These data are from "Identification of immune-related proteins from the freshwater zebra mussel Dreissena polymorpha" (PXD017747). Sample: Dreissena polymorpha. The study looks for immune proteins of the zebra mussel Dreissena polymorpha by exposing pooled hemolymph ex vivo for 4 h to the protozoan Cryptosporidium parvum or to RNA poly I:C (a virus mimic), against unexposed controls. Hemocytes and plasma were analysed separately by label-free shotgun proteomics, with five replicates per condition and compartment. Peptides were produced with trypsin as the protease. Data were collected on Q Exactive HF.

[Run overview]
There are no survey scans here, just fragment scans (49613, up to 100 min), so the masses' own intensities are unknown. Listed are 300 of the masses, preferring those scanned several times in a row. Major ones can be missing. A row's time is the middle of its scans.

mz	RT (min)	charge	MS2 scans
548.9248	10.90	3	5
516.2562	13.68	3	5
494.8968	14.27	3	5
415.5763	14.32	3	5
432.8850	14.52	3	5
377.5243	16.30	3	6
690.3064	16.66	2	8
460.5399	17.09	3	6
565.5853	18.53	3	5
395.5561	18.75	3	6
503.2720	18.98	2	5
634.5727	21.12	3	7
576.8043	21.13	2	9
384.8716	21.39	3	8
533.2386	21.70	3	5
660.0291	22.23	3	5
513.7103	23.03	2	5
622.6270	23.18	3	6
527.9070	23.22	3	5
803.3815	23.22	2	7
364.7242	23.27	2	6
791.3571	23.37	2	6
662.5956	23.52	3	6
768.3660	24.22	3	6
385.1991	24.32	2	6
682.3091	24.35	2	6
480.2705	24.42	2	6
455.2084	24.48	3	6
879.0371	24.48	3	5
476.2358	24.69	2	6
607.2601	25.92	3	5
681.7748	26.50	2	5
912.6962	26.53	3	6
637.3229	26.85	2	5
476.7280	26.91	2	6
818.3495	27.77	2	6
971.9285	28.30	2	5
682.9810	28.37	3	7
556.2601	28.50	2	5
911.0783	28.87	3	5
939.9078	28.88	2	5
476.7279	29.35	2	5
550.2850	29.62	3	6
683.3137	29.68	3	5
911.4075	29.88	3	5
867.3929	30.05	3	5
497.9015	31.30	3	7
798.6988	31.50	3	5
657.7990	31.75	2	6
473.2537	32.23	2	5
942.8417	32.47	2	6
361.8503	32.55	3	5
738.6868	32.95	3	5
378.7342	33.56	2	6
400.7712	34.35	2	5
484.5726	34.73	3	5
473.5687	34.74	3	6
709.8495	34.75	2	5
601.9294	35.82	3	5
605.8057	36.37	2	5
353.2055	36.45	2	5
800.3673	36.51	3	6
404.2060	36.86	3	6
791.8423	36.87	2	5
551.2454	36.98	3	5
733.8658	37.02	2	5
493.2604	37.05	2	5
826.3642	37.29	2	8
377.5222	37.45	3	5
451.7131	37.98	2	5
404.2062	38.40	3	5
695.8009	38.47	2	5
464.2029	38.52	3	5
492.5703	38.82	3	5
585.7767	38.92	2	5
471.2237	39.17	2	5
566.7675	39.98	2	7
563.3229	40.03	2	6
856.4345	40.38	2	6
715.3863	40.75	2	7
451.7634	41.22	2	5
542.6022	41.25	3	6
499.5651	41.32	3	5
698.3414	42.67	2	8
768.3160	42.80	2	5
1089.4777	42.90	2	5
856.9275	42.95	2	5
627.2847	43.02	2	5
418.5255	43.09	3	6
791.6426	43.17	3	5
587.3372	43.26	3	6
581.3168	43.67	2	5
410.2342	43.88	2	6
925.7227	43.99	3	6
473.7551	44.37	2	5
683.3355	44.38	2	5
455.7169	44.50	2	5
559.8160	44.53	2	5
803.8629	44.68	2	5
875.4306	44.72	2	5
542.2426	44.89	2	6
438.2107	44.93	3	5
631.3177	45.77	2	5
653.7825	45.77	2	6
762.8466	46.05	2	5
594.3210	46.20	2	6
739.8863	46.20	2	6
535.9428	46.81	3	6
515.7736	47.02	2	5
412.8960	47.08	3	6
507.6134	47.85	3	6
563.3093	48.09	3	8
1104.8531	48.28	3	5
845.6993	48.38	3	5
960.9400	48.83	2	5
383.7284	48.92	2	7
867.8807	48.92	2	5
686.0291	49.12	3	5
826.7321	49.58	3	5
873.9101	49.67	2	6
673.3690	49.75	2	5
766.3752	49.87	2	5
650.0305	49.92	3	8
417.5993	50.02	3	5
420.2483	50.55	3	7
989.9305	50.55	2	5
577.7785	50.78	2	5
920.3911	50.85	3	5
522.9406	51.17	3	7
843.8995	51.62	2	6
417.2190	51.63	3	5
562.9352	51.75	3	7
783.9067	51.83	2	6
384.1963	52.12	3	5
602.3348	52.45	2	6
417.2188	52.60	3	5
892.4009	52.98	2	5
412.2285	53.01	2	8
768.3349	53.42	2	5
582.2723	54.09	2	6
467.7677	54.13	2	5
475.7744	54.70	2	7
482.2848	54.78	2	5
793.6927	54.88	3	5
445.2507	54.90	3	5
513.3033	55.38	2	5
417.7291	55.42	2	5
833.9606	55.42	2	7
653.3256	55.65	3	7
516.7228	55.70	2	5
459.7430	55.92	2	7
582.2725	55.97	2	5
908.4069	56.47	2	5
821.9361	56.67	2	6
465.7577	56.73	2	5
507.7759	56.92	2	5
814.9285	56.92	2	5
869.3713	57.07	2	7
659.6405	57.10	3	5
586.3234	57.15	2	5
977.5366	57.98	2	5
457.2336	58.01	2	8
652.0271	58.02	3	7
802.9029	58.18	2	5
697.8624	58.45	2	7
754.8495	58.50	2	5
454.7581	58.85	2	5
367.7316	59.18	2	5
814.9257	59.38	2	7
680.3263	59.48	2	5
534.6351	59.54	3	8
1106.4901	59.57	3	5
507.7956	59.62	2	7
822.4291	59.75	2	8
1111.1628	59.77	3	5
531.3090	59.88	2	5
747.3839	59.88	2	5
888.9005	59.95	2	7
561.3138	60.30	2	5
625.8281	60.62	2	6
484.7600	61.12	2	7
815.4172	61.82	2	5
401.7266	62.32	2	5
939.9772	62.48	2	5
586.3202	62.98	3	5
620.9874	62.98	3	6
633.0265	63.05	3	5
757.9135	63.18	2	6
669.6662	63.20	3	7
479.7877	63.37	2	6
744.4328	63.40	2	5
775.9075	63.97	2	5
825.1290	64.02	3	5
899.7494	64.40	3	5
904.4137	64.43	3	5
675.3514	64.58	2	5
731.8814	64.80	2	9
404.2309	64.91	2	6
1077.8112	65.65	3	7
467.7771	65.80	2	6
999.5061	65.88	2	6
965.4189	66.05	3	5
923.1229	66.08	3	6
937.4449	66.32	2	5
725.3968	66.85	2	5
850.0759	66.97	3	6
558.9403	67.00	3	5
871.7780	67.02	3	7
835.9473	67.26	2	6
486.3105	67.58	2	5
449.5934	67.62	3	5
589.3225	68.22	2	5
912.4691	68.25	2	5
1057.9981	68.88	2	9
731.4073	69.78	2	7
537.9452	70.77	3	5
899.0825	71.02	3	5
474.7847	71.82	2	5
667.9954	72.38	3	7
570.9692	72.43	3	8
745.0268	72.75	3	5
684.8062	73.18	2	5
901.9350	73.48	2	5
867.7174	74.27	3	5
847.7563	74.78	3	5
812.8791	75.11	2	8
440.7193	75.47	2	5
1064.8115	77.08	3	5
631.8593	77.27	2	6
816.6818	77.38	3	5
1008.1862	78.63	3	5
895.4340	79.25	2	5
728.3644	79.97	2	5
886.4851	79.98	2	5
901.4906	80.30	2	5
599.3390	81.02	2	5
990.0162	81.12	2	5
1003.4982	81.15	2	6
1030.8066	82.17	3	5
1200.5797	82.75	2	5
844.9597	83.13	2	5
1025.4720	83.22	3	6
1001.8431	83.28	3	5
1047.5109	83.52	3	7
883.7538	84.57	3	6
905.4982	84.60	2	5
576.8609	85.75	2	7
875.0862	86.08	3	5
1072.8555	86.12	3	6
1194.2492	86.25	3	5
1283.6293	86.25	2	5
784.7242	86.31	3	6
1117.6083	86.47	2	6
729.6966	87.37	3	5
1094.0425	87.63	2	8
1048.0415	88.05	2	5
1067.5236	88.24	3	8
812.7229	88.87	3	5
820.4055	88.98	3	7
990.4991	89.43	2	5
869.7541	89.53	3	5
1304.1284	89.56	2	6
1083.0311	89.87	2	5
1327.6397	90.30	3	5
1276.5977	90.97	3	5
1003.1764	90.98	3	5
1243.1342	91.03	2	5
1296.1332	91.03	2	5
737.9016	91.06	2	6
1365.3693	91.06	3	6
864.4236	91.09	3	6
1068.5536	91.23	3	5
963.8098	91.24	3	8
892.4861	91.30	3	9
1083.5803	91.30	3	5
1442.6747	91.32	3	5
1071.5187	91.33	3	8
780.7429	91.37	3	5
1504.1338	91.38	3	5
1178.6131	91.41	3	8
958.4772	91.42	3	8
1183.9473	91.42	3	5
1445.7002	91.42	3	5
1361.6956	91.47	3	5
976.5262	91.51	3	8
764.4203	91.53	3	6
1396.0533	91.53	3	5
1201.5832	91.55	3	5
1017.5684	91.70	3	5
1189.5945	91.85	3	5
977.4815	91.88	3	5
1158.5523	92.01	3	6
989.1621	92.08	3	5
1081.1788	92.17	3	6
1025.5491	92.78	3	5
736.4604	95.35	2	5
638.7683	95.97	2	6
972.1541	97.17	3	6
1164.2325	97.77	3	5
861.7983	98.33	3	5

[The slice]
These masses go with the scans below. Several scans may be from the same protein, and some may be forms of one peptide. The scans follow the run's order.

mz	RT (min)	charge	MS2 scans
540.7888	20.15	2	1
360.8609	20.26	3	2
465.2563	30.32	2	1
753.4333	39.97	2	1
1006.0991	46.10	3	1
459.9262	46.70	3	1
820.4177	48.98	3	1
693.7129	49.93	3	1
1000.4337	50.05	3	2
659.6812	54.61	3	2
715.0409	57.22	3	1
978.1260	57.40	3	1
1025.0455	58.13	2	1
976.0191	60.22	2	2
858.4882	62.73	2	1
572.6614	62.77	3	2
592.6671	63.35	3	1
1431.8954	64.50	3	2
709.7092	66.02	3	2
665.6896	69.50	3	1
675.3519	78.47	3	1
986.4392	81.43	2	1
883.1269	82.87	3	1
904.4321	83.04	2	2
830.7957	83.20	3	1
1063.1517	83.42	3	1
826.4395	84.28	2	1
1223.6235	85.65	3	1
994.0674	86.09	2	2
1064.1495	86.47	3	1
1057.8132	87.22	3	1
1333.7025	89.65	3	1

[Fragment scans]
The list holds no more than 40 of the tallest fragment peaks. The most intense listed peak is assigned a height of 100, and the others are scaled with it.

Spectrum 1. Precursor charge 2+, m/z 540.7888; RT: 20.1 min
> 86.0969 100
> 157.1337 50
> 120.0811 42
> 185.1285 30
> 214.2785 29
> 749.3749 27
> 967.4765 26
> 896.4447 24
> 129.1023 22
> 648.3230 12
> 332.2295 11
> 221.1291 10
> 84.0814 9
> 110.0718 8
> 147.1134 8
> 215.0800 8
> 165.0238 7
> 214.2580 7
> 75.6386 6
First choice: IAFTNSDGKK
ID confidence: secure
Competing matches: none
Source protein: Uncharacterized protein (DPMN_074240, A0A9D4BDW3)
Peaks accounted for:
84.0814 → imm. K-NH3
86.0969 → imm. L/I
120.0811 → imm. F
129.1023 → y1-H2O
147.1134 → y1
157.1337 → a2
185.1285 → b2
332.2295 → y3
648.3230 → y6
749.3749 → y7
896.4447 → y8
967.4765 → y9

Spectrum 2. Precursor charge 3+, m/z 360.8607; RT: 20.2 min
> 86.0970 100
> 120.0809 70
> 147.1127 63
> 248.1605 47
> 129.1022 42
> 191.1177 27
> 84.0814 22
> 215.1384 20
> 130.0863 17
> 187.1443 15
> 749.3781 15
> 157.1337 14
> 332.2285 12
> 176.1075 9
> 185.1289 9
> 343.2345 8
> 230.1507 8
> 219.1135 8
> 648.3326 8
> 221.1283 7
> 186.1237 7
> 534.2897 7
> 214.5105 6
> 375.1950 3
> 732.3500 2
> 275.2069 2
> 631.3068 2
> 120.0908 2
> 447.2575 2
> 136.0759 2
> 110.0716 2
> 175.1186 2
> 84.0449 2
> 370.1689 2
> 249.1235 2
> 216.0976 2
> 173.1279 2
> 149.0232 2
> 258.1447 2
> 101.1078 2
Same neutral mass as scan 1, in a different charge state and at about the same time. Recurring here: scan 1's b2, y1, y3, y6 and y7.
First choice: IAFTNSDGKK
ID confidence: secure
Competing matches: none
Source protein: Uncharacterized protein (DPMN_074240, A0A9D4BDW3)
Peaks accounted for:
84.0814 → imm. K-NH3
86.0970 → imm. L/I
101.1078 → imm. K
120.0809 → imm. F
129.1022 → y1-H2O
130.0863 → y1-NH3
147.1127 → y1
157.1337 → a2
185.1289 → b2
186.1237 → int GK
191.1177 → int AF-CO
216.0976 → int TN
219.1135 → int AF
221.1283 → int FT-CO
249.1235 → int FT
275.2069 → y2
332.2285 → y3
375.1950 → y7²⁺
447.2575 → y4
534.2897 → y5
631.3068 → y6-NH3
648.3326 → y6
732.3500 → y7-NH3
749.3781 → y7

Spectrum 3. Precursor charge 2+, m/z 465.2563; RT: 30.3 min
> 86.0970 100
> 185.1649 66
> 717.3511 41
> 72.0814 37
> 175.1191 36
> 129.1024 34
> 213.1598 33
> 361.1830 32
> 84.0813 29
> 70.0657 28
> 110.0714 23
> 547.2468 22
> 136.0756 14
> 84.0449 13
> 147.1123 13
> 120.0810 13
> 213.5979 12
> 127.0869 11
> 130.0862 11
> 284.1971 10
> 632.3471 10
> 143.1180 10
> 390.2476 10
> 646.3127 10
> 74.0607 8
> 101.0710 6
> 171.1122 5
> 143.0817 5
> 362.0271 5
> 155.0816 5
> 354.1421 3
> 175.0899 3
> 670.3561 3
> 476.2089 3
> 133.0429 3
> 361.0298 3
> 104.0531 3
First choice: LVAVADGER
ID confidence: secure
Competing matches: none
Source protein: Laminin G domain-containing protein (DPMN_064740, A0A9D4CDQ0)
Peaks accounted for:
72.0814 → imm. V
84.0449 → imm. E-H2O
86.0970 → imm. L/I
143.1180 → int VA-CO
171.1122 → int VA
175.1191 → y1
185.1649 → a2
213.1598 → b2
284.1971 → b3
361.1830 → y3
476.2089 → y4
547.2468 → y5
646.3127 → y6
717.3511 → y7

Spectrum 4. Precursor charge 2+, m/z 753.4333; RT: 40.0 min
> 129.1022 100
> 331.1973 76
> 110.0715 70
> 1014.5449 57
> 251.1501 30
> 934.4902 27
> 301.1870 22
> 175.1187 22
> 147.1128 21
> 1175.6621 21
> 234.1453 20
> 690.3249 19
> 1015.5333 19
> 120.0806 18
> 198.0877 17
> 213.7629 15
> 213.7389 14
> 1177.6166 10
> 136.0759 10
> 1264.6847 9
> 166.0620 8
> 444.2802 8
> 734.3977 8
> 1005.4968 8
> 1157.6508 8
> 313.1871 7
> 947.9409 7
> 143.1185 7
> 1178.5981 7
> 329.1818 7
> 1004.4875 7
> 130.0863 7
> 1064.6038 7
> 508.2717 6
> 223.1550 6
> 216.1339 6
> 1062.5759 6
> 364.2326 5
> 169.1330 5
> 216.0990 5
First choice: KLAETYIDKLPSK
ID confidence: secure
Competing matches: none
Source protein: NTR domain-containing protein (DPMN_187031, A0A9D4DN93)
Peaks accounted for:
129.1022 → y1-H2O
130.0863 → y1-NH3
136.0759 → imm. Y
147.1128 → y1
216.1339 → y2-H2O
234.1453 → y2
313.1871 → y3-H2O
331.1973 → y3
444.2802 → y4
934.4902 → b8
1062.5759 → b9
1064.6038 → y9
1157.6508 → b10-H2O
1175.6621 → b10
1264.6847 → y11

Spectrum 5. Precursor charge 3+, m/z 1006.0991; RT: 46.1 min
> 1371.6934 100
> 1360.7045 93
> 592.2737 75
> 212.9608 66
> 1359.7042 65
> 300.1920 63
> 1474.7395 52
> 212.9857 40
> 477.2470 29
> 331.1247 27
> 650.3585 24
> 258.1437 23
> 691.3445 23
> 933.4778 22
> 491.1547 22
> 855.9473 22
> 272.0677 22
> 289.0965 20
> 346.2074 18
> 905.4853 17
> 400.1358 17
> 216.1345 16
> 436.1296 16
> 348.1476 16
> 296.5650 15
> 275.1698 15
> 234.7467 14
First choice: SDQC[Carbamidomethyl]QC[Carbamidomethyl]M[Oxidation]QSQC[Carbamidomethyl]SKPVNQELVDMAQK isolated at M+1
ID confidence: probable
Competing matches: none
Source protein: a variant or close relative of NTR domain-containing protein (DPMN_187031, A0A9D4DN93)
Peaks accounted for:
258.1437 → y2-NH3
275.1698 → y2
331.1247 → b3
346.2074 → y3
436.1296 → int QC[Carbamidomethyl]M[Oxidation]
477.2470 → y4
491.1547 → b4
592.2737 → y5
691.3445 → y6
933.4778 → y8
1371.6934 → y12

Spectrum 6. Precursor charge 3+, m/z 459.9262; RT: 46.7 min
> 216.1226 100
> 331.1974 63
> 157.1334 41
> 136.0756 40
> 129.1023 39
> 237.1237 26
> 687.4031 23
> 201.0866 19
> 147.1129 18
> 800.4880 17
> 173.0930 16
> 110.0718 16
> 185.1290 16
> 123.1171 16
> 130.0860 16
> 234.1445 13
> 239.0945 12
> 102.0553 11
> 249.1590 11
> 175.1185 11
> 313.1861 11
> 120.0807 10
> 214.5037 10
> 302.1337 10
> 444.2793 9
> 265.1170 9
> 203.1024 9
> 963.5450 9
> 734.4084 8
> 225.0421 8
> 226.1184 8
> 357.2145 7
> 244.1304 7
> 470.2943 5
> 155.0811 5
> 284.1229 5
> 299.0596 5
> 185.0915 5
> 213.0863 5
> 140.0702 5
Against scan 4, the neutral mass is about 128.10 Da lighter. The peaks in common include scan 4's y1, y2, y3 and y4.
First choice: LAETYIDKLPSK
ID confidence: secure
Competing matches: none
Source protein: NTR domain-containing protein (DPMN_187031, A0A9D4DN93)
Peaks accounted for:
102.0553 → imm. E
129.1023 → y1-H2O
130.0860 → y1-NH3
136.0756 → imm. Y
147.1129 → y1
157.1334 → a2
173.0930 → int AE-CO
185.0915 → int PS
185.1290 → b2
201.0866 → int AE
234.1445 → y2
237.1237 → int TY-CO
244.1304 → int DK
265.1170 → int TY
284.1229 → int AET-H2O
302.1337 → int AET
313.1861 → y3-H2O
331.1974 → y3
357.2145 → int IDK
444.2793 → y4
470.2943 → int IDKL
687.4031 → y6
800.4880 → y7
963.5450 → y8

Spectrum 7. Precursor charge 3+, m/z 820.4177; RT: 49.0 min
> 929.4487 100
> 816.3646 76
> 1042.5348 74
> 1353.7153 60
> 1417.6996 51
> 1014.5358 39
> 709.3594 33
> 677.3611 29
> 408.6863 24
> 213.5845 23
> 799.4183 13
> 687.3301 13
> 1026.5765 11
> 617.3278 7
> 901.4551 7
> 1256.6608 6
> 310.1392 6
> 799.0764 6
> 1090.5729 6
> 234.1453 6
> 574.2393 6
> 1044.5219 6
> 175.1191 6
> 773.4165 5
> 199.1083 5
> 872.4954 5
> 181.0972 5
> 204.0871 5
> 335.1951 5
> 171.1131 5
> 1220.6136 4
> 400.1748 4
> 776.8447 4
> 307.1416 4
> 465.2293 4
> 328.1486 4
First choice: C[Carbamidomethyl]REQLELIPTEAM[Oxidation]VRPGQTSK
ID confidence: secure
Competing matches: none
Source protein: NTR domain-containing protein (DPMN_187031, A0A9D4DN93)
Peaks accounted for:
171.1131 → int PT-CO
181.0972 → int PT-H2O
199.1083 → int PT
234.1453 → y2
310.1392 → int PTE-H2O
328.1486 → int PTE
335.1951 → y3
400.1748 → b6-NH3²⁺
408.6863 → b6²⁺
465.2293 → b7²⁺
574.2393 → b4
617.3278 → y6
677.3611 → y13-CH4SO²⁺
687.3301 → b5
709.3594 → y13²⁺
773.4165 → y7
816.3646 → b6
872.4954 → y8
901.4551 → a7
929.4487 → b7
1014.5358 → a8
1026.5765 → y10-CH4SO
1042.5348 → b8
1090.5729 → y10
1256.6608 → y12-CH4SO
1353.7153 → y13-CH4SO
1417.6996 → y13

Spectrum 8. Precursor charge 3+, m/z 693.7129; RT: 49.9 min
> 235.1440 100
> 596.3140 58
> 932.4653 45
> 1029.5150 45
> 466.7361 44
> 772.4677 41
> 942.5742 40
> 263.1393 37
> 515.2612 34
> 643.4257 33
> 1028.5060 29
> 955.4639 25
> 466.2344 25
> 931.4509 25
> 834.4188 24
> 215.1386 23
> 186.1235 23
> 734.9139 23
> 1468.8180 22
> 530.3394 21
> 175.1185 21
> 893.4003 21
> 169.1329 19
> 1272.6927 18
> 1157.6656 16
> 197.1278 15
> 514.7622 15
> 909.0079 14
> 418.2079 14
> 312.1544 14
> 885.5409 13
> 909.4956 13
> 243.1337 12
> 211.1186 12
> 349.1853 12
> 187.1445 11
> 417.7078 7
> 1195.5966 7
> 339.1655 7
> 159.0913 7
First choice: YVYGKPVDGSAGLEINIRK
ID confidence: secure
Competing matches: none
Source protein: NTR domain-containing protein (DPMN_187031, A0A9D4DN93)
Peaks accounted for:
235.1440 → a2
263.1393 → b2
312.1544 → int PVD
349.1853 → int YGK
530.3394 → y4
643.4257 → y5
734.9139 → y14²⁺
772.4677 → y6
909.0079 → y17²⁺
942.5742 → y8
1157.6656 → y11
1272.6927 → y12
1468.8180 → y14

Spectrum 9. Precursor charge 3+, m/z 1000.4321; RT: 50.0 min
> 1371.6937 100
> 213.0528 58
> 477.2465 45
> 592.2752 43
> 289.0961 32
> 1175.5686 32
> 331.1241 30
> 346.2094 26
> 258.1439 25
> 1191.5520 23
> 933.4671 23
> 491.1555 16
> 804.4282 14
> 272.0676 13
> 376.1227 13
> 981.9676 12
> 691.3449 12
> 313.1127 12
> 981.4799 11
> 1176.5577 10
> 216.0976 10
First choice: SDQC[Carbamidomethyl]QC[Carbamidomethyl]MQSQC[Carbamidomethyl]SKPVNQELVDMAQK
ID confidence: probable
Competing matches: none
Source protein: a variant or close relative of NTR domain-containing protein (DPMN_187031, A0A9D4DN93)
Peaks accounted for:
216.0976 → int QS
258.1439 → y2-NH3
289.0961 → int QC[Carbamidomethyl]
313.1127 → b3-H2O
331.1241 → b3
346.2094 → y3
477.2465 → y4
491.1555 → b4
592.2752 → y5
691.3449 → y6
804.4282 → y7
933.4671 → y8
981.4799 → y17²⁺
1175.5686 → y10
1371.6937 → y12

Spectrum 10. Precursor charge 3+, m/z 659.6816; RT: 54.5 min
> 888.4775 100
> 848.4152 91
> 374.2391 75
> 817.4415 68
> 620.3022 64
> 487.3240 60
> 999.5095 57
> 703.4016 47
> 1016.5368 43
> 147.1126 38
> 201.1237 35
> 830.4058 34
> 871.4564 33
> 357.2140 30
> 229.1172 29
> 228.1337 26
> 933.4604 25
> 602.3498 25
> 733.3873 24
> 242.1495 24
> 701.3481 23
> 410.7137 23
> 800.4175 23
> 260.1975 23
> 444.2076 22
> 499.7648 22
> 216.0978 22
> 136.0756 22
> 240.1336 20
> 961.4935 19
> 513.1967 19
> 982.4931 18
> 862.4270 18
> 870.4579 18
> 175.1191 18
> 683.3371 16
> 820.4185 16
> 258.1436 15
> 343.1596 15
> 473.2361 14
First choice: VEKEGASFIQANTDINIK
ID confidence: secure
Competing matches: none
Source protein: NTR domain-containing protein (DPMN_187031, A0A9D4DN93)
Peaks accounted for:
147.1126 → y1
201.1237 → a2
216.0978 → int NT
228.1337 → int IN
229.1172 → b2
240.1336 → int EK-H2O
242.1495 → int IQ
258.1436 → int EK
260.1975 → y2
343.1596 → int DIN
357.2140 → b3
374.2391 → y3
444.2076 → int EKEG
487.3240 → y4
499.7648 → y9-H2O²⁺
602.3498 → y5
683.3371 → b7-H2O
701.3481 → b7
703.4016 → y6
800.4175 → y7-NH3
817.4415 → y7
820.4185 → a8
830.4058 → b8-H2O
848.4152 → b8
870.4579 → y8-H2O
871.4564 → y8-NH3
888.4775 → y8
961.4935 → b9
999.5095 → y9-NH3
1016.5368 → y9

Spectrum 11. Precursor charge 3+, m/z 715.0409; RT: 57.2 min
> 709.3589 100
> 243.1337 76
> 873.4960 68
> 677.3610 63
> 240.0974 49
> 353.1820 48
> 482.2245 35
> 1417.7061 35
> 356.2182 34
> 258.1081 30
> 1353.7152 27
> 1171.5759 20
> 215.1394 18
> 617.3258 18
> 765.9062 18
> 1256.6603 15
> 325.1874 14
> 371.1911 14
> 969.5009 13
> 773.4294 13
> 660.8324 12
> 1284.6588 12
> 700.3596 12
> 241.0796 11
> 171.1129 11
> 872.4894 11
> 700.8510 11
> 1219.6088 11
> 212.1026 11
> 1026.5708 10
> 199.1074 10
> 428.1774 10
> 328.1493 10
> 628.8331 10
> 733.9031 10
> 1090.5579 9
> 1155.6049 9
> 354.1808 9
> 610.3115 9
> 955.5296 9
Compared with scan 7, this peptide measures about 316.13 Da lighter. Shared peaks include that scan's y6, y7, y8, y10, y13 and y13²⁺. Moved by the same mass: that scan's b4 to 258.1081 (b2 here), b5 to 371.1911 (b3 here).
First choice: EQLELIPTEAM[Oxidation]VRPGQTSK
ID confidence: secure
Competing matches: none
Source protein: NTR domain-containing protein (DPMN_187031, A0A9D4DN93)
Peaks accounted for:
171.1129 → int PT-CO
199.1074 → int PT
215.1394 → int LE-CO
240.0974 → b2-H2O
241.0796 → b2-NH3
243.1337 → int LE
258.1081 → b2
328.1493 → int PTE
353.1820 → b3-H2O
356.2182 → int LEL
371.1911 → b3
482.2245 → b4-H2O
610.3115 → y11²⁺
617.3258 → y6
628.8331 → y12-CH4SO²⁺
660.8324 → y12²⁺
677.3610 → y13-CH4SO²⁺
700.3596 → y13-H2O²⁺
700.8510 → y13-NH3²⁺
709.3589 → y13²⁺
733.9031 → y14-CH4SO²⁺
765.9062 → y14²⁺
773.4294 → y7
872.4894 → y8
955.5296 → y9-CH4SO
1026.5708 → y10-CH4SO
1090.5579 → y10
1155.6049 → y11-CH4SO
1219.6088 → y11
1256.6603 → y12-CH4SO
1353.7152 → y13-CH4SO
1417.7061 → y13

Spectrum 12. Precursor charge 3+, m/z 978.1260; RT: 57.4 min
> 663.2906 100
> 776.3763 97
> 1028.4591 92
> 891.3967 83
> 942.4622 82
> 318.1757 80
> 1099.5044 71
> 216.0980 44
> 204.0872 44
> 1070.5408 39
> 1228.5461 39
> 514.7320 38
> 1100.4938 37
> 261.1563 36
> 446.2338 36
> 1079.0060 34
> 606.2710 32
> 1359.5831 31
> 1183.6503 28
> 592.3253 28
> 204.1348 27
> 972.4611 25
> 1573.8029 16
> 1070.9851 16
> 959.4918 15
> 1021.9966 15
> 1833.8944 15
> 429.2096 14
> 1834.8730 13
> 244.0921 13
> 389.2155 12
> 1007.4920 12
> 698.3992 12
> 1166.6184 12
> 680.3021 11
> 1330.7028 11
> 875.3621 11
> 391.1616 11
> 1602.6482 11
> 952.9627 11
First choice: NTNVLREDKIFNEMEAHDLGC[Carbamidomethyl]GAGGGK
ID confidence: secure
Competing matches: none
Source protein: NTR domain-containing protein (DPMN_187031, A0A9D4DN93)
Peaks accounted for:
204.1348 → y2
216.0980 → b2
244.0921 → int NE
261.1563 → y3
318.1757 → y4
389.2155 → y5
391.1616 → int FNE
429.2096 → b4
446.2338 → y6
514.7320 → y11²⁺
592.3253 → b10²⁺
606.2710 → y7
663.2906 → y8
680.3021 → y14²⁺
698.3992 → b6
776.3763 → y9
875.3621 → y17²⁺
891.3967 → y10
942.4622 → b8
952.9627 → b16²⁺
972.4611 → p-NH3³⁺
1028.4591 → y11
1070.5408 → b9
1079.0060 → b18²⁺
1099.5044 → y12
1166.6184 → b10-NH3
1183.6503 → b10
1228.5461 → y13
1330.7028 → b11
1359.5831 → y14
1573.8029 → b13
1602.6482 → y16
1833.8944 → b15

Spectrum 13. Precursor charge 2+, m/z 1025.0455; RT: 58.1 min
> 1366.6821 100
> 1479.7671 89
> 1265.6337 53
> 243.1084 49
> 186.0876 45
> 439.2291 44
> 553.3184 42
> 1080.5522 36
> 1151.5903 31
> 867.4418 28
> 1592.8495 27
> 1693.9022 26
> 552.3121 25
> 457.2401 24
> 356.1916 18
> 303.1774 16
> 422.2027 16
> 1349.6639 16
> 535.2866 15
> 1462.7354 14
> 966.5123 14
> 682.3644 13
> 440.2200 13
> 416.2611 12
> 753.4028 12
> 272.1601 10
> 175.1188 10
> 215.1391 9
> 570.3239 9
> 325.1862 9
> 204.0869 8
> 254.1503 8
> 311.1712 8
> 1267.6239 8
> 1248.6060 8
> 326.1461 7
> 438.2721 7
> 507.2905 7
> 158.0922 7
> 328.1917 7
First choice: NAGLTILTNANVNAEHIQR
ID confidence: secure
Competing matches: none
Source protein: NTR domain-containing protein (DPMN_187031, A0A9D4DN93)
Peaks accounted for:
158.0922 → a2
175.1188 → y1
186.0876 → b2
215.1391 → int LT
243.1084 → b3
254.1503 → int GLT-H2O
272.1601 → int GLT
303.1774 → y2
356.1916 → b4
416.2611 → y3
439.2291 → b5-H2O
457.2401 → b5
552.3121 → b6-H2O
553.3184 → y4
570.3239 → b6
682.3644 → y5
753.4028 → y6
867.4418 → y7
966.5123 → y8
1080.5522 → y9
1151.5903 → y10
1248.6060 → y11-NH3
1265.6337 → y11
1349.6639 → y12-NH3
1366.6821 → y12
1462.7354 → y13-NH3
1479.7671 → y13
1592.8495 → y14
1693.9022 → y15

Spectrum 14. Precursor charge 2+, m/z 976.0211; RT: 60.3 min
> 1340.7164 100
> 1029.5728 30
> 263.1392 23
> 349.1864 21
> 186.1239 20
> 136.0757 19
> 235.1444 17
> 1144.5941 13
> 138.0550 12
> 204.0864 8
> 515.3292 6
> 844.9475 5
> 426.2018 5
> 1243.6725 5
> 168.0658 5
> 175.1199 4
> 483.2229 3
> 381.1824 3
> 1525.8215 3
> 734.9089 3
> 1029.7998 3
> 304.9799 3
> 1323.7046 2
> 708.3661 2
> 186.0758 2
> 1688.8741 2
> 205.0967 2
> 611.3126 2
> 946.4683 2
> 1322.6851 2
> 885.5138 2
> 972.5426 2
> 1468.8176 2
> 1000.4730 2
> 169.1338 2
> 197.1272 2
Relative to scan 8, the neutral mass is about 128.09 Da lighter. Shared peaks include scan 8's b2. Moved by the same mass, divided by the ion's charge: that scan's y5 to 515.3292 (y4 here), y11 to 1029.5728 (y10 here), y12 to 1144.5941 (y11 here), y14 to 1340.7164 (y13 here), y17²⁺ to 844.9475 (y16²⁺ here).
First choice: YVYGKPVDGSAGLEINIR
ID confidence: secure
Competing matches: none
Source protein: NTR domain-containing protein (DPMN_187031, A0A9D4DN93)
Peaks accounted for:
136.0757 → imm. Y
169.1338 → int PV-CO
175.1199 → y1
186.1239 → int GK
197.1272 → int PV
235.1444 → a2
263.1392 → b2
349.1864 → int YGK
426.2018 → b3
483.2229 → b4
515.3292 → y4
611.3126 → b5
708.3661 → b6
734.9089 → y14²⁺
844.9475 → y16²⁺
885.5138 → y8
972.5426 → y9
1029.5728 → y10
1144.5941 → y11
1243.6725 → y12
1322.6851 → y13-H2O
1323.7046 → y13-NH3
1340.7164 → y13
1468.8176 → y14
1525.8215 → y15
1688.8741 → y16

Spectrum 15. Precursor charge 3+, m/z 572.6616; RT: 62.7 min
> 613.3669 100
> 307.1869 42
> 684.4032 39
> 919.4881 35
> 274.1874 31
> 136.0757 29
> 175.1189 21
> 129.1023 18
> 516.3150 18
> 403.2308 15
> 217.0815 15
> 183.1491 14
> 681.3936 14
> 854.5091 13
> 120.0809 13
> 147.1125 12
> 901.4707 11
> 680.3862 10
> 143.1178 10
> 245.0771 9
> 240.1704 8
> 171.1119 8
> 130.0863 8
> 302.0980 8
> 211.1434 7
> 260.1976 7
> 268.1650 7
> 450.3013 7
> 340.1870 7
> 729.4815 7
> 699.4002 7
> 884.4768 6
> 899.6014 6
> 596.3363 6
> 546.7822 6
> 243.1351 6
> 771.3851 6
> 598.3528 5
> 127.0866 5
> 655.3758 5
First choice: none found

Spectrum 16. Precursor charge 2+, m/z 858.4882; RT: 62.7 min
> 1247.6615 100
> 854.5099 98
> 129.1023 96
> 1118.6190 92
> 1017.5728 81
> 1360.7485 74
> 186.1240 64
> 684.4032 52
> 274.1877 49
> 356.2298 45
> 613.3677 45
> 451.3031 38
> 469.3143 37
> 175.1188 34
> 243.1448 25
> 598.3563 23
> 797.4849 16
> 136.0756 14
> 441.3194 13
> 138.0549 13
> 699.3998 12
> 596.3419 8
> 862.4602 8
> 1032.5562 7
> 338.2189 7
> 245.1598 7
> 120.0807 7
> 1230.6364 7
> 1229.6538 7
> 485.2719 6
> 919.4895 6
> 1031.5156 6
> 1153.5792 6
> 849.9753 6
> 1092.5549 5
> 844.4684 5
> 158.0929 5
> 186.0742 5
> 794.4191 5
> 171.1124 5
First choice: no confident match

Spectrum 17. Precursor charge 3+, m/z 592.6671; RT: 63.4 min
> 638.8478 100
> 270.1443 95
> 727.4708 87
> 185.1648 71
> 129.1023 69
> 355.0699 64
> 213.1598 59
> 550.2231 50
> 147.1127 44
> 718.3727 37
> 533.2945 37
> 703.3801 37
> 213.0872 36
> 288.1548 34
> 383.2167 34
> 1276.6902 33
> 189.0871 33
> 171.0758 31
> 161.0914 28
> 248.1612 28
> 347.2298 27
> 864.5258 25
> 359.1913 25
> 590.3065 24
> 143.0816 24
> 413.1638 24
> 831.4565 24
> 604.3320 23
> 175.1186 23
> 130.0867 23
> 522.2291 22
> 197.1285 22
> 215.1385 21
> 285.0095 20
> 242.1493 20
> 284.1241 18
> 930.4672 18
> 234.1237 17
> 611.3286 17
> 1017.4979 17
First choice: STVIVPDAEHPLAVSIK
ID confidence: uncertain
Competing matches: none
Peaks accounted for:
129.1023 → y1-H2O
130.0867 → y1-NH3
147.1127 → y1
161.0914 → a2
171.0758 → b2-H2O
185.1648 → int VI-CO
189.0871 → b2
197.1285 → int VP
213.0872 → int PD
213.1598 → int VI
215.1385 → y4-NH3²⁺
270.1443 → b3-H2O
284.1241 → int PDA
288.1548 → b3
347.2298 → y3
413.1638 → int PDAE
550.2231 → int PDAEH
638.8478 → y12²⁺
727.4708 → y7
864.5258 → y8
1276.6902 → y12

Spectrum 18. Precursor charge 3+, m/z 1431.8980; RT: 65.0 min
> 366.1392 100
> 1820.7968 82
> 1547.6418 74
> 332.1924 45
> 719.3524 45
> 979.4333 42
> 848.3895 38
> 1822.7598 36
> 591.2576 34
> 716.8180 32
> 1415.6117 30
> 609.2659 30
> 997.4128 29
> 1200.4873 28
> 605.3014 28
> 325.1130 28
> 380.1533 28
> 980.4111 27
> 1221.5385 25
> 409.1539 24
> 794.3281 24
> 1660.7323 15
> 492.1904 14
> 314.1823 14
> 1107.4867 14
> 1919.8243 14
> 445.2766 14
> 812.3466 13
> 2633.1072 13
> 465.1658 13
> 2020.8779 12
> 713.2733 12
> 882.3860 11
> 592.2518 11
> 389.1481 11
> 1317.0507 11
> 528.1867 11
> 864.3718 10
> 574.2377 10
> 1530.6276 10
First choice: unidentified

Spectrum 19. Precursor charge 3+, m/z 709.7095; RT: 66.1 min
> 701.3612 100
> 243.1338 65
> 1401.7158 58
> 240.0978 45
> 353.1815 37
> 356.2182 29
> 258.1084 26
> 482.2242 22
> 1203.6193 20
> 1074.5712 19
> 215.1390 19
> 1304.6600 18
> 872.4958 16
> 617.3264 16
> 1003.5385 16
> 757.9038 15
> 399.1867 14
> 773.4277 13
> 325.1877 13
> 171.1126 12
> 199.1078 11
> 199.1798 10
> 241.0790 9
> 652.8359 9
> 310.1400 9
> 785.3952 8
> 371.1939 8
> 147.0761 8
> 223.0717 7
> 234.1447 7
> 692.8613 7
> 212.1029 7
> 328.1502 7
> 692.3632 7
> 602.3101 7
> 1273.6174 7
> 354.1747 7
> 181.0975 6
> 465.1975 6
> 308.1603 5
Relative to scan 11, this peptide measures about 15.99 Da lighter. The peaks in common include scan 11's b2, b3, y6, y7 and y8. Shifted by that mass, divided by the ion's charge: that scan's y10 to 1074.5712, y11 to 1203.6193, y11²⁺ to 602.3101, y12²⁺ to 652.8359, y13 to 1401.7158.
First choice: EQLELIPTEAMVRPGQTSK
ID confidence: secure
Competing matches: none
Source protein: NTR domain-containing protein (DPMN_187031, A0A9D4DN93)
Peaks accounted for:
171.1126 → int PT-CO
181.0975 → int PT-H2O
199.1078 → int PT
215.1390 → int LE-CO
234.1447 → y2
240.0978 → b2-H2O
241.0790 → b2-NH3
243.1338 → int LE
258.1084 → b2
310.1400 → int PTE-H2O
328.1502 → int PTE
353.1815 → b3-H2O
356.2182 → int LEL
371.1939 → b3
399.1867 → int PTEA
482.2242 → b4-H2O
602.3101 → y11²⁺
617.3264 → y6
652.8359 → y12²⁺
692.3632 → y13-H2O²⁺
692.8613 → y13-H2O²⁺ isotope
701.3612 → y13²⁺
757.9038 → y14²⁺
773.4277 → y7
872.4958 → y8
1003.5385 → y9
1074.5712 → y10
1203.6193 → y11
1304.6600 → y12
1401.7158 → y13

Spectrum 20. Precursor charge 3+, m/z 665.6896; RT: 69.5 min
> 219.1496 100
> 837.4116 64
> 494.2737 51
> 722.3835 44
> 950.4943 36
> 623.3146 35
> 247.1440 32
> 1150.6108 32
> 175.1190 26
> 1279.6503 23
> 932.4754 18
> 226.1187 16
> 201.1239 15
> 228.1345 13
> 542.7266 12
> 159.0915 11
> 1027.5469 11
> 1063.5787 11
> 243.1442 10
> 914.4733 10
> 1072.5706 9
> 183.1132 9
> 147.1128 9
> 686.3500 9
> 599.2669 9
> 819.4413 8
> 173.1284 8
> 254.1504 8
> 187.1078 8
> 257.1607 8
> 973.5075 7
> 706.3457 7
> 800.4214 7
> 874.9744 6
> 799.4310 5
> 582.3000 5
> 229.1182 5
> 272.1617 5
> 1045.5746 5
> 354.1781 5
First choice: FVAGVNKESIIDVEGYVR
ID confidence: secure
Competing matches: none
Source protein: Aspartate--tRNA ligase, cytoplasmic (DPMN_074193, A0A9D3YEV3)
Peaks accounted for:
173.1284 → int SI-CO
175.1190 → y1
183.1132 → int SI-H2O
201.1239 → int SI
219.1496 → a2
228.1345 → int VAG
229.1182 → int ID
243.1442 → int NK
247.1440 → b2
257.1607 → y2-NH3
494.2737 → y4
623.3146 → y5
722.3835 → y6
837.4116 → y7
914.4733 → b9-H2O
932.4754 → b9
950.4943 → y8
1045.5746 → b10
1063.5787 → y9
1150.6108 → y10
1279.6503 → y11

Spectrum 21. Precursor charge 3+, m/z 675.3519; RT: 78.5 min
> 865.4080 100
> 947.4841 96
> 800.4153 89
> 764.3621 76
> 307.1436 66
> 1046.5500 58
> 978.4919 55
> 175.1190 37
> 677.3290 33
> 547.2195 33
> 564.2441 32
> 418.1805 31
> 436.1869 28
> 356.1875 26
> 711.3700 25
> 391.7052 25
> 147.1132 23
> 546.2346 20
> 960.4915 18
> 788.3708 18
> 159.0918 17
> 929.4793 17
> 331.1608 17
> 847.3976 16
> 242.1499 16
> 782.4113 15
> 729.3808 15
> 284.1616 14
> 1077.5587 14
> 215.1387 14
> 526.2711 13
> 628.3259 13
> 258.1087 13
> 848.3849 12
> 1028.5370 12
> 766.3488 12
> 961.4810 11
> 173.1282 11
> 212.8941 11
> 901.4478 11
First choice: KSDPSLTAFVLTSLQEC[Carbamidomethyl]K
ID confidence: secure
Competing matches: none
Source protein: a variant or close relative of NTR domain-containing protein (DPMN_187031, A0A9D4DN93)
Peaks accounted for:
147.1132 → y1
215.1387 → int LT
242.1499 → int LQ
258.1087 → int QE
307.1436 → y2
331.1608 → b3
356.1875 → b7-H2O²⁺
391.7052 → b8-H2O²⁺
418.1805 → y3-H2O
436.1869 → y3
546.2346 → y4-H2O
547.2195 → y4-NH3
564.2441 → y4
628.3259 → b6
677.3290 → y5
711.3700 → b7-H2O
729.3808 → b7
764.3621 → y6
782.4113 → b8-H2O
800.4153 → b8
847.3976 → y7-H2O
848.3849 → y7-NH3
865.4080 → y7
929.4793 → b9-H2O
947.4841 → b9
960.4915 → y8-H2O
978.4919 → y8
1028.5370 → b10-H2O
1046.5500 → b10
1077.5587 → y9

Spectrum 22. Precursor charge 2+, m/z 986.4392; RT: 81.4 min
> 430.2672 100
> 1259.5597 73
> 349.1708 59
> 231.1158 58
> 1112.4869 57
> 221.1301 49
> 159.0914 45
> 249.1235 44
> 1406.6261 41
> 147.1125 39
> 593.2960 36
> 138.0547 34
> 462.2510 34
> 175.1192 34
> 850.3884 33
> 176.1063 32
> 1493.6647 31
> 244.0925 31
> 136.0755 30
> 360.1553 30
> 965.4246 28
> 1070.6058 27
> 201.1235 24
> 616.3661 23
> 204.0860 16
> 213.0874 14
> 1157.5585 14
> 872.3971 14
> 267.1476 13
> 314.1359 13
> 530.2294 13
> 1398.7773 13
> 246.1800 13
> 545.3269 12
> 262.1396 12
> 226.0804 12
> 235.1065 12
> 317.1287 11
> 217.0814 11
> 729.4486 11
First choice: FTETSFFFDEQMISDK
ID confidence: secure
Competing matches: none
Source protein: NTR domain-containing protein (DPMN_187031, A0A9D4DN93)
Peaks accounted for:
147.1125 → y1
201.1235 → int IS
221.1301 → a2
231.1158 → b2-H2O
235.1065 → int SF
249.1235 → b2
262.1396 → y2
349.1708 → y3
360.1553 → b3-H2O
462.2510 → y4
593.2960 → y5
850.3884 → y7
965.4246 → y8
1112.4869 → y9
1259.5597 → y10
1406.6261 → y11
1493.6647 → y12

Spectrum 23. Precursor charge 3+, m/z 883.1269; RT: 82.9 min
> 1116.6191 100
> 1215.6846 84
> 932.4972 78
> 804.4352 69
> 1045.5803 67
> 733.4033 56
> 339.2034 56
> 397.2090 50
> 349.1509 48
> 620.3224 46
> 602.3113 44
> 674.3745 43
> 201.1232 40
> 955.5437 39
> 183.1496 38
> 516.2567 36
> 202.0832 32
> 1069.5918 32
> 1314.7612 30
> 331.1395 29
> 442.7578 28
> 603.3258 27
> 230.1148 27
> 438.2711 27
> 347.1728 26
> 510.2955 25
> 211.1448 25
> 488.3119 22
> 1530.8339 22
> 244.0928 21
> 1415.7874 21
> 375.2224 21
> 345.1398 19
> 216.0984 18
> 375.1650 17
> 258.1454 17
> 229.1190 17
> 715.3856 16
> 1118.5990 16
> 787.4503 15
First choice: AGTYPIQVSAFVTNENAPIADIVEK
ID confidence: probable
Competing matches: none
Source protein: NTR domain-containing protein (DPMN_187031, A0A9D4DN93)
Peaks accounted for:
230.1148 → b3
258.1454 → y2-H2O
375.1650 → b4-H2O
375.2224 → y3
442.7578 → y8²⁺
488.3119 → y4
603.3258 → y5
674.3745 → y6
787.4503 → y7
955.5437 → y9
1069.5918 → y10

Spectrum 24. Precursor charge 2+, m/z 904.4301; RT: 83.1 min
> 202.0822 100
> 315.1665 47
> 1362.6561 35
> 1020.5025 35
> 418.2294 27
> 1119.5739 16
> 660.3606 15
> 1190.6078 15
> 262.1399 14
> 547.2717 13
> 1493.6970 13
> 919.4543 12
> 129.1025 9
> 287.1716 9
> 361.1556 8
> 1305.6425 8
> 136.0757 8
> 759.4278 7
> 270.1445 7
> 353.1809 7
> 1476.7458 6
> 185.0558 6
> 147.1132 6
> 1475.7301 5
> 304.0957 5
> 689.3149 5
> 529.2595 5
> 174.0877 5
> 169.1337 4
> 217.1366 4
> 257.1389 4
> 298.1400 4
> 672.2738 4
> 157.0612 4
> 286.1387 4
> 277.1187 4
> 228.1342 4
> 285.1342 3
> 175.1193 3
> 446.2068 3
First choice: SNLMGDAVTC[Carbamidomethyl]VLEGVDK
ID confidence: secure
Competing matches: none
Source protein: NTR domain-containing protein (DPMN_187031, A0A9D4DN93)
Peaks accounted for:
129.1025 → y1-H2O
147.1132 → y1
174.0877 → a2
185.0558 → b2-NH3
202.0822 → b2
228.1342 → int NL
262.1399 → y2
286.1387 → int DAV
287.1716 → a3
298.1400 → b3-NH3
304.0957 → int MGD
315.1665 → b3
361.1556 → int VTC[Carbamidomethyl]
418.2294 → y4
446.2068 → b4
529.2595 → y5-H2O
547.2717 → y5
660.3606 → y6
759.4278 → y7
919.4543 → y8
1020.5025 → y9
1119.5739 → y10
1190.6078 → y11
1305.6425 → y12
1362.6561 → y13
1493.6970 → y14

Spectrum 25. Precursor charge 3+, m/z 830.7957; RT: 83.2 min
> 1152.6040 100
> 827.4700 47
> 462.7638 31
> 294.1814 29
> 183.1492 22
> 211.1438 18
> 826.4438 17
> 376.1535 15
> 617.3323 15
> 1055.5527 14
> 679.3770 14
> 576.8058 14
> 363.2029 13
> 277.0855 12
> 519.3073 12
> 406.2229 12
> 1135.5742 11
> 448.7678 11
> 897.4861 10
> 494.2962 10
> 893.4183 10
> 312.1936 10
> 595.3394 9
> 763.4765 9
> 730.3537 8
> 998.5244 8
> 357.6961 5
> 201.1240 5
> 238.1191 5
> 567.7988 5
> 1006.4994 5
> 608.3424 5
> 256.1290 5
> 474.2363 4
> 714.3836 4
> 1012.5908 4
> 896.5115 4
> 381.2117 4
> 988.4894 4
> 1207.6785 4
First choice: M[Oxidation]EVKLPLPLTSLPGTAFANAYIK
ID confidence: secure
Competing matches: none
Source protein: NTR domain-containing protein (DPMN_187031, A0A9D4DN93)
Peaks accounted for:
183.1492 → int LP-CO
201.1240 → int SL
211.1438 → int LP
238.1191 → int PGT-H2O
256.1290 → int PGT
277.0855 → b2
294.1814 → int PLT-H2O
312.1936 → int PLT
357.6961 → b6²⁺
376.1535 → b3
462.7638 → b8²⁺
474.2363 → int PGTAF
494.2962 → y4
519.3073 → b9²⁺
567.7988 → y11-H2O²⁺
576.8058 → y11²⁺
608.3424 → y5
617.3323 → b5
679.3770 → y6
714.3836 → b6
826.4438 → y7
827.4700 → b7
897.4861 → y8
998.5244 → y9
1055.5527 → y10
1135.5742 → y11-NH3
1152.6040 → y11
1207.6785 → b11-H2O

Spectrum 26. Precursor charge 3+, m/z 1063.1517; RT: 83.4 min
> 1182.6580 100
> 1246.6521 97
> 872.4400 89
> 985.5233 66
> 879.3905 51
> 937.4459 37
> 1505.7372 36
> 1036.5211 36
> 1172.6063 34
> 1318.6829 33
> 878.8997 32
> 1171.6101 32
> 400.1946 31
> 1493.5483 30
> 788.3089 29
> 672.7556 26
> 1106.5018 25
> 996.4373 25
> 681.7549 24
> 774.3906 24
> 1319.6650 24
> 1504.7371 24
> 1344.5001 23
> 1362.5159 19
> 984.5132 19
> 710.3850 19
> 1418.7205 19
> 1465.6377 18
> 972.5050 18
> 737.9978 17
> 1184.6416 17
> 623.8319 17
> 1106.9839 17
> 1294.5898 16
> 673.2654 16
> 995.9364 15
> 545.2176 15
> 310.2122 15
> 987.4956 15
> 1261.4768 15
First choice: MFN[Ammonia-loss]EPQGC[Carbamidomethyl]GEQTMIYTAPIVYGM[Oxidation]YFLK
ID confidence: outside chance
Competing matches: MFNEPQ[Ammonia-loss]GC[Carbamidomethyl]GEQTMIYTAPIVYGM[Oxidation]YFLK (outside chance); MFNEPQGC[Carbamidomethyl]GEQ[Ammonia-loss]TMIYTAPIVYGM[Oxidation]YFLK (outside chance)
Too few site-determining ions to place the modification firmly.
Source protein: a variant or close relative of NTR domain-containing protein (DPMN_187031, A0A9D4DN93), if the peptide is right
Peaks accounted for, assuming the first:
310.2122 → int PIV
623.8319 → y10²⁺
710.3850 → y6-CH4SO
774.3906 → y6
937.4459 → y7
1036.5211 → y8
1182.6580 → y10-CH4SO
1246.6521 → y10
1261.4768 → b11
1344.5001 → b12-H2O
1362.5159 → b12
1418.7205 → y12
1493.5483 → b13

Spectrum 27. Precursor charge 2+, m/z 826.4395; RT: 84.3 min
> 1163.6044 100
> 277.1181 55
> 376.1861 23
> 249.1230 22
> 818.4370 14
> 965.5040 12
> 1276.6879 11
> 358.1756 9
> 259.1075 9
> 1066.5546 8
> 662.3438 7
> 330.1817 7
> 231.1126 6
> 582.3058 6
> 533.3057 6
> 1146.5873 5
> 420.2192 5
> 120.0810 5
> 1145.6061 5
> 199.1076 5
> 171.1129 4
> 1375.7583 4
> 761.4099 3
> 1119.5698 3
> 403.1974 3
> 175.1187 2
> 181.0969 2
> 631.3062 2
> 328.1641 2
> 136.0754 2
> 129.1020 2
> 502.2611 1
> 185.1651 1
First choice: EFVLPTFGVEISTGR
ID confidence: secure
Competing matches: none
Source protein: NTR domain-containing protein (DPMN_187031, A0A9D4DN93)
Peaks accounted for:
120.0810 → imm. F
171.1129 → int PT-CO
175.1187 → y1
181.0969 → int PT-H2O
199.1076 → int PT
249.1230 → a2
259.1075 → b2-H2O
277.1181 → b2
358.1756 → b3-H2O
376.1861 → b3
403.1974 → y4-NH3
420.2192 → y4
533.3057 → y5
582.3058 → y11²⁺
631.3062 → int PTFGVE
662.3438 → y6
761.4099 → y7
818.4370 → y8
965.5040 → y9
1066.5546 → y10
1119.5698 → b10
1146.5873 → y11-NH3
1163.6044 → y11
1276.6879 → y12
1375.7583 → y13

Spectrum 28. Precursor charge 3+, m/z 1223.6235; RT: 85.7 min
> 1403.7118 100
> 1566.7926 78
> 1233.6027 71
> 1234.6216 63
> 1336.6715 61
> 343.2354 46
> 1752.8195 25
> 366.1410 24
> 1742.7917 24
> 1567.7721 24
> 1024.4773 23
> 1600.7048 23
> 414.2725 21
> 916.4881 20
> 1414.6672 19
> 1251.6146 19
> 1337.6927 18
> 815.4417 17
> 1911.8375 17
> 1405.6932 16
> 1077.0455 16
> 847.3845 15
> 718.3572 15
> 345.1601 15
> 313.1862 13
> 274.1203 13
First choice: GITTDLTYRDSITEWSIQAIGISETTGAC[Carbamidomethyl]IAVPK isolated at M+1
ID confidence: probable
Competing matches: none
Source protein: NTR domain-containing protein (DPMN_187031, A0A9D4DN93)
Peaks accounted for:
274.1203 → int WS
313.1862 → int IQA
343.2354 → y3
345.1601 → int AC[Carbamidomethyl]I
414.2725 → y4
815.4417 → y8
916.4881 → y9
1233.6027 → y12
1336.6715 → b12
1403.7118 → y14
1566.7926 → b14
1752.8195 → b15

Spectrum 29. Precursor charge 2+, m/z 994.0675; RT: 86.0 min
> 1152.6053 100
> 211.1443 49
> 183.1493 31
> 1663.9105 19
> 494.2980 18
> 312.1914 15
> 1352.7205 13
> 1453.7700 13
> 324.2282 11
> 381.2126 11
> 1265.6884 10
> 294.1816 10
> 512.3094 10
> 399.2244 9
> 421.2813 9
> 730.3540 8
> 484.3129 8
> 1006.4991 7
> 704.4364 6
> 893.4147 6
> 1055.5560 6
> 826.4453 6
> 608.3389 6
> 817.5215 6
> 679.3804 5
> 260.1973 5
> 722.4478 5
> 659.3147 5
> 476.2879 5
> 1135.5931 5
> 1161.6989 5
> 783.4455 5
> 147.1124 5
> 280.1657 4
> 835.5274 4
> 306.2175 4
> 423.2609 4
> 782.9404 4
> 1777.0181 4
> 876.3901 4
Compared with scan 25, the neutral mass is about 503.24 Da lighter. The peaks in common include scan 25's y4, y5, y6, y7, y10 and y11. Shifted by that mass: that scan's b6 to 211.1443 (b2 here), b7 to 324.2282 (b3 here).
First choice: LPLPLTSLPGTAFANAYIK
ID confidence: secure
Competing matches: none
Source protein: NTR domain-containing protein (DPMN_187031, A0A9D4DN93)
Peaks accounted for:
147.1124 → y1
183.1493 → a2
211.1443 → b2
260.1973 → y2
294.1816 → int PLT-H2O
306.2175 → b3-H2O
312.1914 → int PLT
324.2282 → b3
399.2244 → int PLTS
421.2813 → b4
423.2609 → y3
476.2879 → y4-H2O
494.2980 → y4
512.3094 → int PLTSL
608.3389 → y5
679.3804 → y6
704.4364 → b7-H2O
722.4478 → b7
817.5215 → b8-H2O
826.4453 → y7
835.5274 → b8
1055.5560 → y10
1152.6053 → y11
1161.6989 → b12
1265.6884 → y12
1352.7205 → y13
1453.7700 → y14
1663.9105 → y16

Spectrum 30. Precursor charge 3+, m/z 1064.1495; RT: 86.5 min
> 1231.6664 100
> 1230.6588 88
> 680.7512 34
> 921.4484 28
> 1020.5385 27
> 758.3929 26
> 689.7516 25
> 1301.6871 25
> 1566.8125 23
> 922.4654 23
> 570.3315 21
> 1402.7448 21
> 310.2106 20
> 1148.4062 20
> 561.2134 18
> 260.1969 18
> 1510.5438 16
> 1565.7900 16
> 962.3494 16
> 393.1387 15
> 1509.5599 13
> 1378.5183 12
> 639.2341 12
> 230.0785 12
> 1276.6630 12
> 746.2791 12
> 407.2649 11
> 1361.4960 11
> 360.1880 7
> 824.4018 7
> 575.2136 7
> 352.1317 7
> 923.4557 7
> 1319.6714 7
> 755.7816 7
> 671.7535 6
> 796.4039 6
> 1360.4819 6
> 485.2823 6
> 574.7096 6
First choice: MFNDPQGC[Carbamidomethyl]GEQTM[Oxidation]IYTAPIVYGMYFLK
ID confidence: uncertain
Competing matches: M[Oxidation]FNDPQGC[Carbamidomethyl]GEQTMIYTAPIVYGMYFLK (outside chance)
Too few site-determining ions to place the modification firmly.
Source protein: NTR domain-containing protein (DPMN_187031, A0A9D4DN93)
Peaks accounted for, assuming the first:
260.1969 → y2
310.2106 → int PIV
352.1317 → int YGM
407.2649 → y3
570.3315 → y4
758.3929 → y6
921.4484 → y7
1020.5385 → y8
1230.6588 → y10
1231.6664 → y10 isotope
1301.6871 → y11
1402.7448 → y12
1565.7900 → y13

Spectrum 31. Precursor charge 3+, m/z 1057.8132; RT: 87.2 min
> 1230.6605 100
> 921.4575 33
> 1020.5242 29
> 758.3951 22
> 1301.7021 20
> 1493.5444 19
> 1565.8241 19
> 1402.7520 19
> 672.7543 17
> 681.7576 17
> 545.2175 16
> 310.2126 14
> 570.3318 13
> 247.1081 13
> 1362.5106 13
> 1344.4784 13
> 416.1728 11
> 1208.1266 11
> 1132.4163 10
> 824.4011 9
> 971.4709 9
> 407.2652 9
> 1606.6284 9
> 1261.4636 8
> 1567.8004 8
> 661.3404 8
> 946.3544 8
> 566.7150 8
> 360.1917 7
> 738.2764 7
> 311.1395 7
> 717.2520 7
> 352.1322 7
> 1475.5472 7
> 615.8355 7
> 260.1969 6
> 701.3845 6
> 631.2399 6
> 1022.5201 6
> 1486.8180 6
First choice: MFNEPQGC[Carbamidomethyl]GEQ[Ammonia-loss]TMIYTAPIVYGMYFLK
ID confidence: outside chance
Competing matches: MFN[Ammonia-loss]EPQGC[Carbamidomethyl]GEQTMIYTAPIVYGMYFLK (outside chance); MFNEPQ[Ammonia-loss]GC[Carbamidomethyl]GEQTMIYTAPIVYGMYFLK (outside chance)
Too few site-determining ions to place the modification firmly.
Source protein: a variant or close relative of NTR domain-containing protein (DPMN_187031, A0A9D4DN93), if the peptide is right
Peaks accounted for, assuming the first:
260.1969 → y2
310.2126 → int PIV
311.1395 → int YF
352.1322 → int YGM
407.2652 → y3
570.3318 → y4
615.8355 → y10²⁺
661.3404 → int PIVYGM
758.3951 → y6
921.4575 → y7
946.3544 → b8-H2O
1020.5242 → y8
1132.4163 → b10-H2O
1230.6605 → y10
1261.4636 → b11
1301.7021 → y11
1362.5106 → b12
1402.7520 → y12
1475.5472 → b13-H2O
1493.5444 → b13
1565.8241 → y13
1606.6284 → b14

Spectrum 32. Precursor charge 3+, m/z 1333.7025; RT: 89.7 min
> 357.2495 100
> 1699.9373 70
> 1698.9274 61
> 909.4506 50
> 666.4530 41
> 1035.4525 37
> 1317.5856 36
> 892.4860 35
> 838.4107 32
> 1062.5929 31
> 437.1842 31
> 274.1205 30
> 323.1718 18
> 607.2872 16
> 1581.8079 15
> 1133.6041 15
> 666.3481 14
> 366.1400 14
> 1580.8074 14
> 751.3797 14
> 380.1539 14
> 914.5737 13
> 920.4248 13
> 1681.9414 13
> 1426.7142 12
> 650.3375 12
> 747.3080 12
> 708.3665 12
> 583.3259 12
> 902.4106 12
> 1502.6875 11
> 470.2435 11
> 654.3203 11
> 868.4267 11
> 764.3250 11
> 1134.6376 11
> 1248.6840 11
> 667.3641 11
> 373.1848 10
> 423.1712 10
First choice: GVGNLC[Carbamidomethyl]YGVDPGQPSPPQFITLPSNSANTLTFPVIPLK isolated at M+3
ID confidence: uncertain
Competing matches: GVGNLC[Carbamidomethyl]YGVDPGQPSPPQFITLPSNSAN[Deamidated]TLTFPVIPLK isolated at M+2 (outside chance); GVGNLC[Carbamidomethyl]YGVDPGQPSPPQFITLPSN[Deamidated]SANTLTFPVIPLK isolated at M+2 (outside chance)
Deamidation and a 13C precursor both add about 1 Da.
Source protein: a variant or close relative of NTR domain-containing protein (DPMN_187031, A0A9D4DN93), if the peptide is right
Peaks accounted for, assuming the first:
323.1718 → int PPQ
357.2495 → y3
373.1848 → int PQF
437.1842 → int LC[Carbamidomethyl]Y
583.3259 → int PPQFI
654.3203 → int PSPPQF
666.4530 → y6
747.3080 → b7-NH3
902.4106 → b9-H2O
914.5737 → y8
920.4248 → b9
1035.4525 → b10
1317.5856 → b13
1698.9274 → y16
1699.9373 → y16 isotope

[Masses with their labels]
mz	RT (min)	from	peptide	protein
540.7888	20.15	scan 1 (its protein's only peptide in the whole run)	IAFTNSDGKK	Uncharacterized protein (A0A9D4BDW3) (rests on one peptide)
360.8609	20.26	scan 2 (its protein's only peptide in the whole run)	IAFTNSDGKK	Uncharacterized protein (A0A9D4BDW3) (rests on one peptide)
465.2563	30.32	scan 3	LVAVADGER	Laminin G domain-containing protein (A0A9D4CDQ0)
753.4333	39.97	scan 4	KLAETYIDKLPSK	NTR domain-containing protein (A0A9D4DN93)
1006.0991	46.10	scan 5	SDQC[Carbamidomethyl]QC[Carbamidomethyl]M[Oxidation]QSQC[Carbamidomethyl]SKPVNQELVDMAQK isolated at M+1	a variant or close relative of NTR domain-containing protein (A0A9D4DN93)
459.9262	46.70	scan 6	LAETYIDKLPSK	NTR domain-containing protein (A0A9D4DN93)
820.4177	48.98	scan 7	C[Carbamidomethyl]REQLELIPTEAM[Oxidation]VRPGQTSK	NTR domain-containing protein (A0A9D4DN93)
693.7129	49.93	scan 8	YVYGKPVDGSAGLEINIRK	NTR domain-containing protein (A0A9D4DN93)
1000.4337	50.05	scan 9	SDQC[Carbamidomethyl]QC[Carbamidomethyl]MQSQC[Carbamidomethyl]SKPVNQELVDMAQK	a variant or close relative of NTR domain-containing protein (A0A9D4DN93)
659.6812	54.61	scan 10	VEKEGASFIQANTDINIK	NTR domain-containing protein (A0A9D4DN93)
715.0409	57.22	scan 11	EQLELIPTEAM[Oxidation]VRPGQTSK	NTR domain-containing protein (A0A9D4DN93)
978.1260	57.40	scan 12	NTNVLREDKIFNEMEAHDLGC[Carbamidomethyl]GAGGGK	NTR domain-containing protein (A0A9D4DN93)
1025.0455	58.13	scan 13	NAGLTILTNANVNAEHIQR	NTR domain-containing protein (A0A9D4DN93)
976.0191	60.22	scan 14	YVYGKPVDGSAGLEINIR	NTR domain-containing protein (A0A9D4DN93)
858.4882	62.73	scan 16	no label	-
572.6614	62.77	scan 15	no label	-
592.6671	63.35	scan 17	STVIVPDAEHPLAVSIK (only a guess)	-
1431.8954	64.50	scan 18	no label	-
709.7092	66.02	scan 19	EQLELIPTEAMVRPGQTSK	NTR domain-containing protein (A0A9D4DN93)
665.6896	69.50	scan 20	FVAGVNKESIIDVEGYVR	Aspartate--tRNA ligase, cytoplasmic (A0A9D3YEV3)
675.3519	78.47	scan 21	KSDPSLTAFVLTSLQEC[Carbamidomethyl]K	a variant or close relative of NTR domain-containing protein (A0A9D4DN93)
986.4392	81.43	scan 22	FTETSFFFDEQMISDK	NTR domain-containing protein (A0A9D4DN93)
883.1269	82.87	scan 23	AGTYPIQVSAFVTNENAPIADIVEK	NTR domain-containing protein (A0A9D4DN93)
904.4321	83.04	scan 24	SNLMGDAVTC[Carbamidomethyl]VLEGVDK	NTR domain-containing protein (A0A9D4DN93)
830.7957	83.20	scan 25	M[Oxidation]EVKLPLPLTSLPGTAFANAYIK	NTR domain-containing protein (A0A9D4DN93)
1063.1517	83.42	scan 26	MFN[Ammonia-loss]EPQGC[Carbamidomethyl]GEQTMIYTAPIVYGM[Oxidation]YFLK (only a guess)	a variant or close relative of NTR domain-containing protein (A0A9D4DN93), if the peptide is right
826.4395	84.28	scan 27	EFVLPTFGVEISTGR	NTR domain-containing protein (A0A9D4DN93)
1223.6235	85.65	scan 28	GITTDLTYRDSITEWSIQAIGISETTGAC[Carbamidomethyl]IAVPK isolated at M+1	NTR domain-containing protein (A0A9D4DN93)
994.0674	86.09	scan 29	LPLPLTSLPGTAFANAYIK	NTR domain-containing protein (A0A9D4DN93)
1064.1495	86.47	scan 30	MFNDPQGC[Carbamidomethyl]GEQTM[Oxidation]IYTAPIVYGMYFLK (site uncertain)	NTR domain-containing protein (A0A9D4DN93)
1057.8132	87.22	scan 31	MFNEPQGC[Carbamidomethyl]GEQ[Ammonia-loss]TMIYTAPIVYGMYFLK (only a guess)	a variant or close relative of NTR domain-containing protein (A0A9D4DN93), if the peptide is right
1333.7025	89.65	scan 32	GVGNLC[Carbamidomethyl]YGVDPGQPSPPQFITLPSNSANTLTFPVIPLK isolated at M+3 (only a guess)	a variant or close relative of NTR domain-containing protein (A0A9D4DN93), if the peptide is right

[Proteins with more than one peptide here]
- Scans 4, 5, 6, 7, 8, 9, 10, 11, 12, 13, 14, 19, 21, 22, 23, 24, 25, 27, 28, 29 and 30: 19 peptides of NTR domain-containing protein (DPMN_187031, A0A9D4DN93) or of its close relatives. Scans 26, 31 and 32 may belong here too.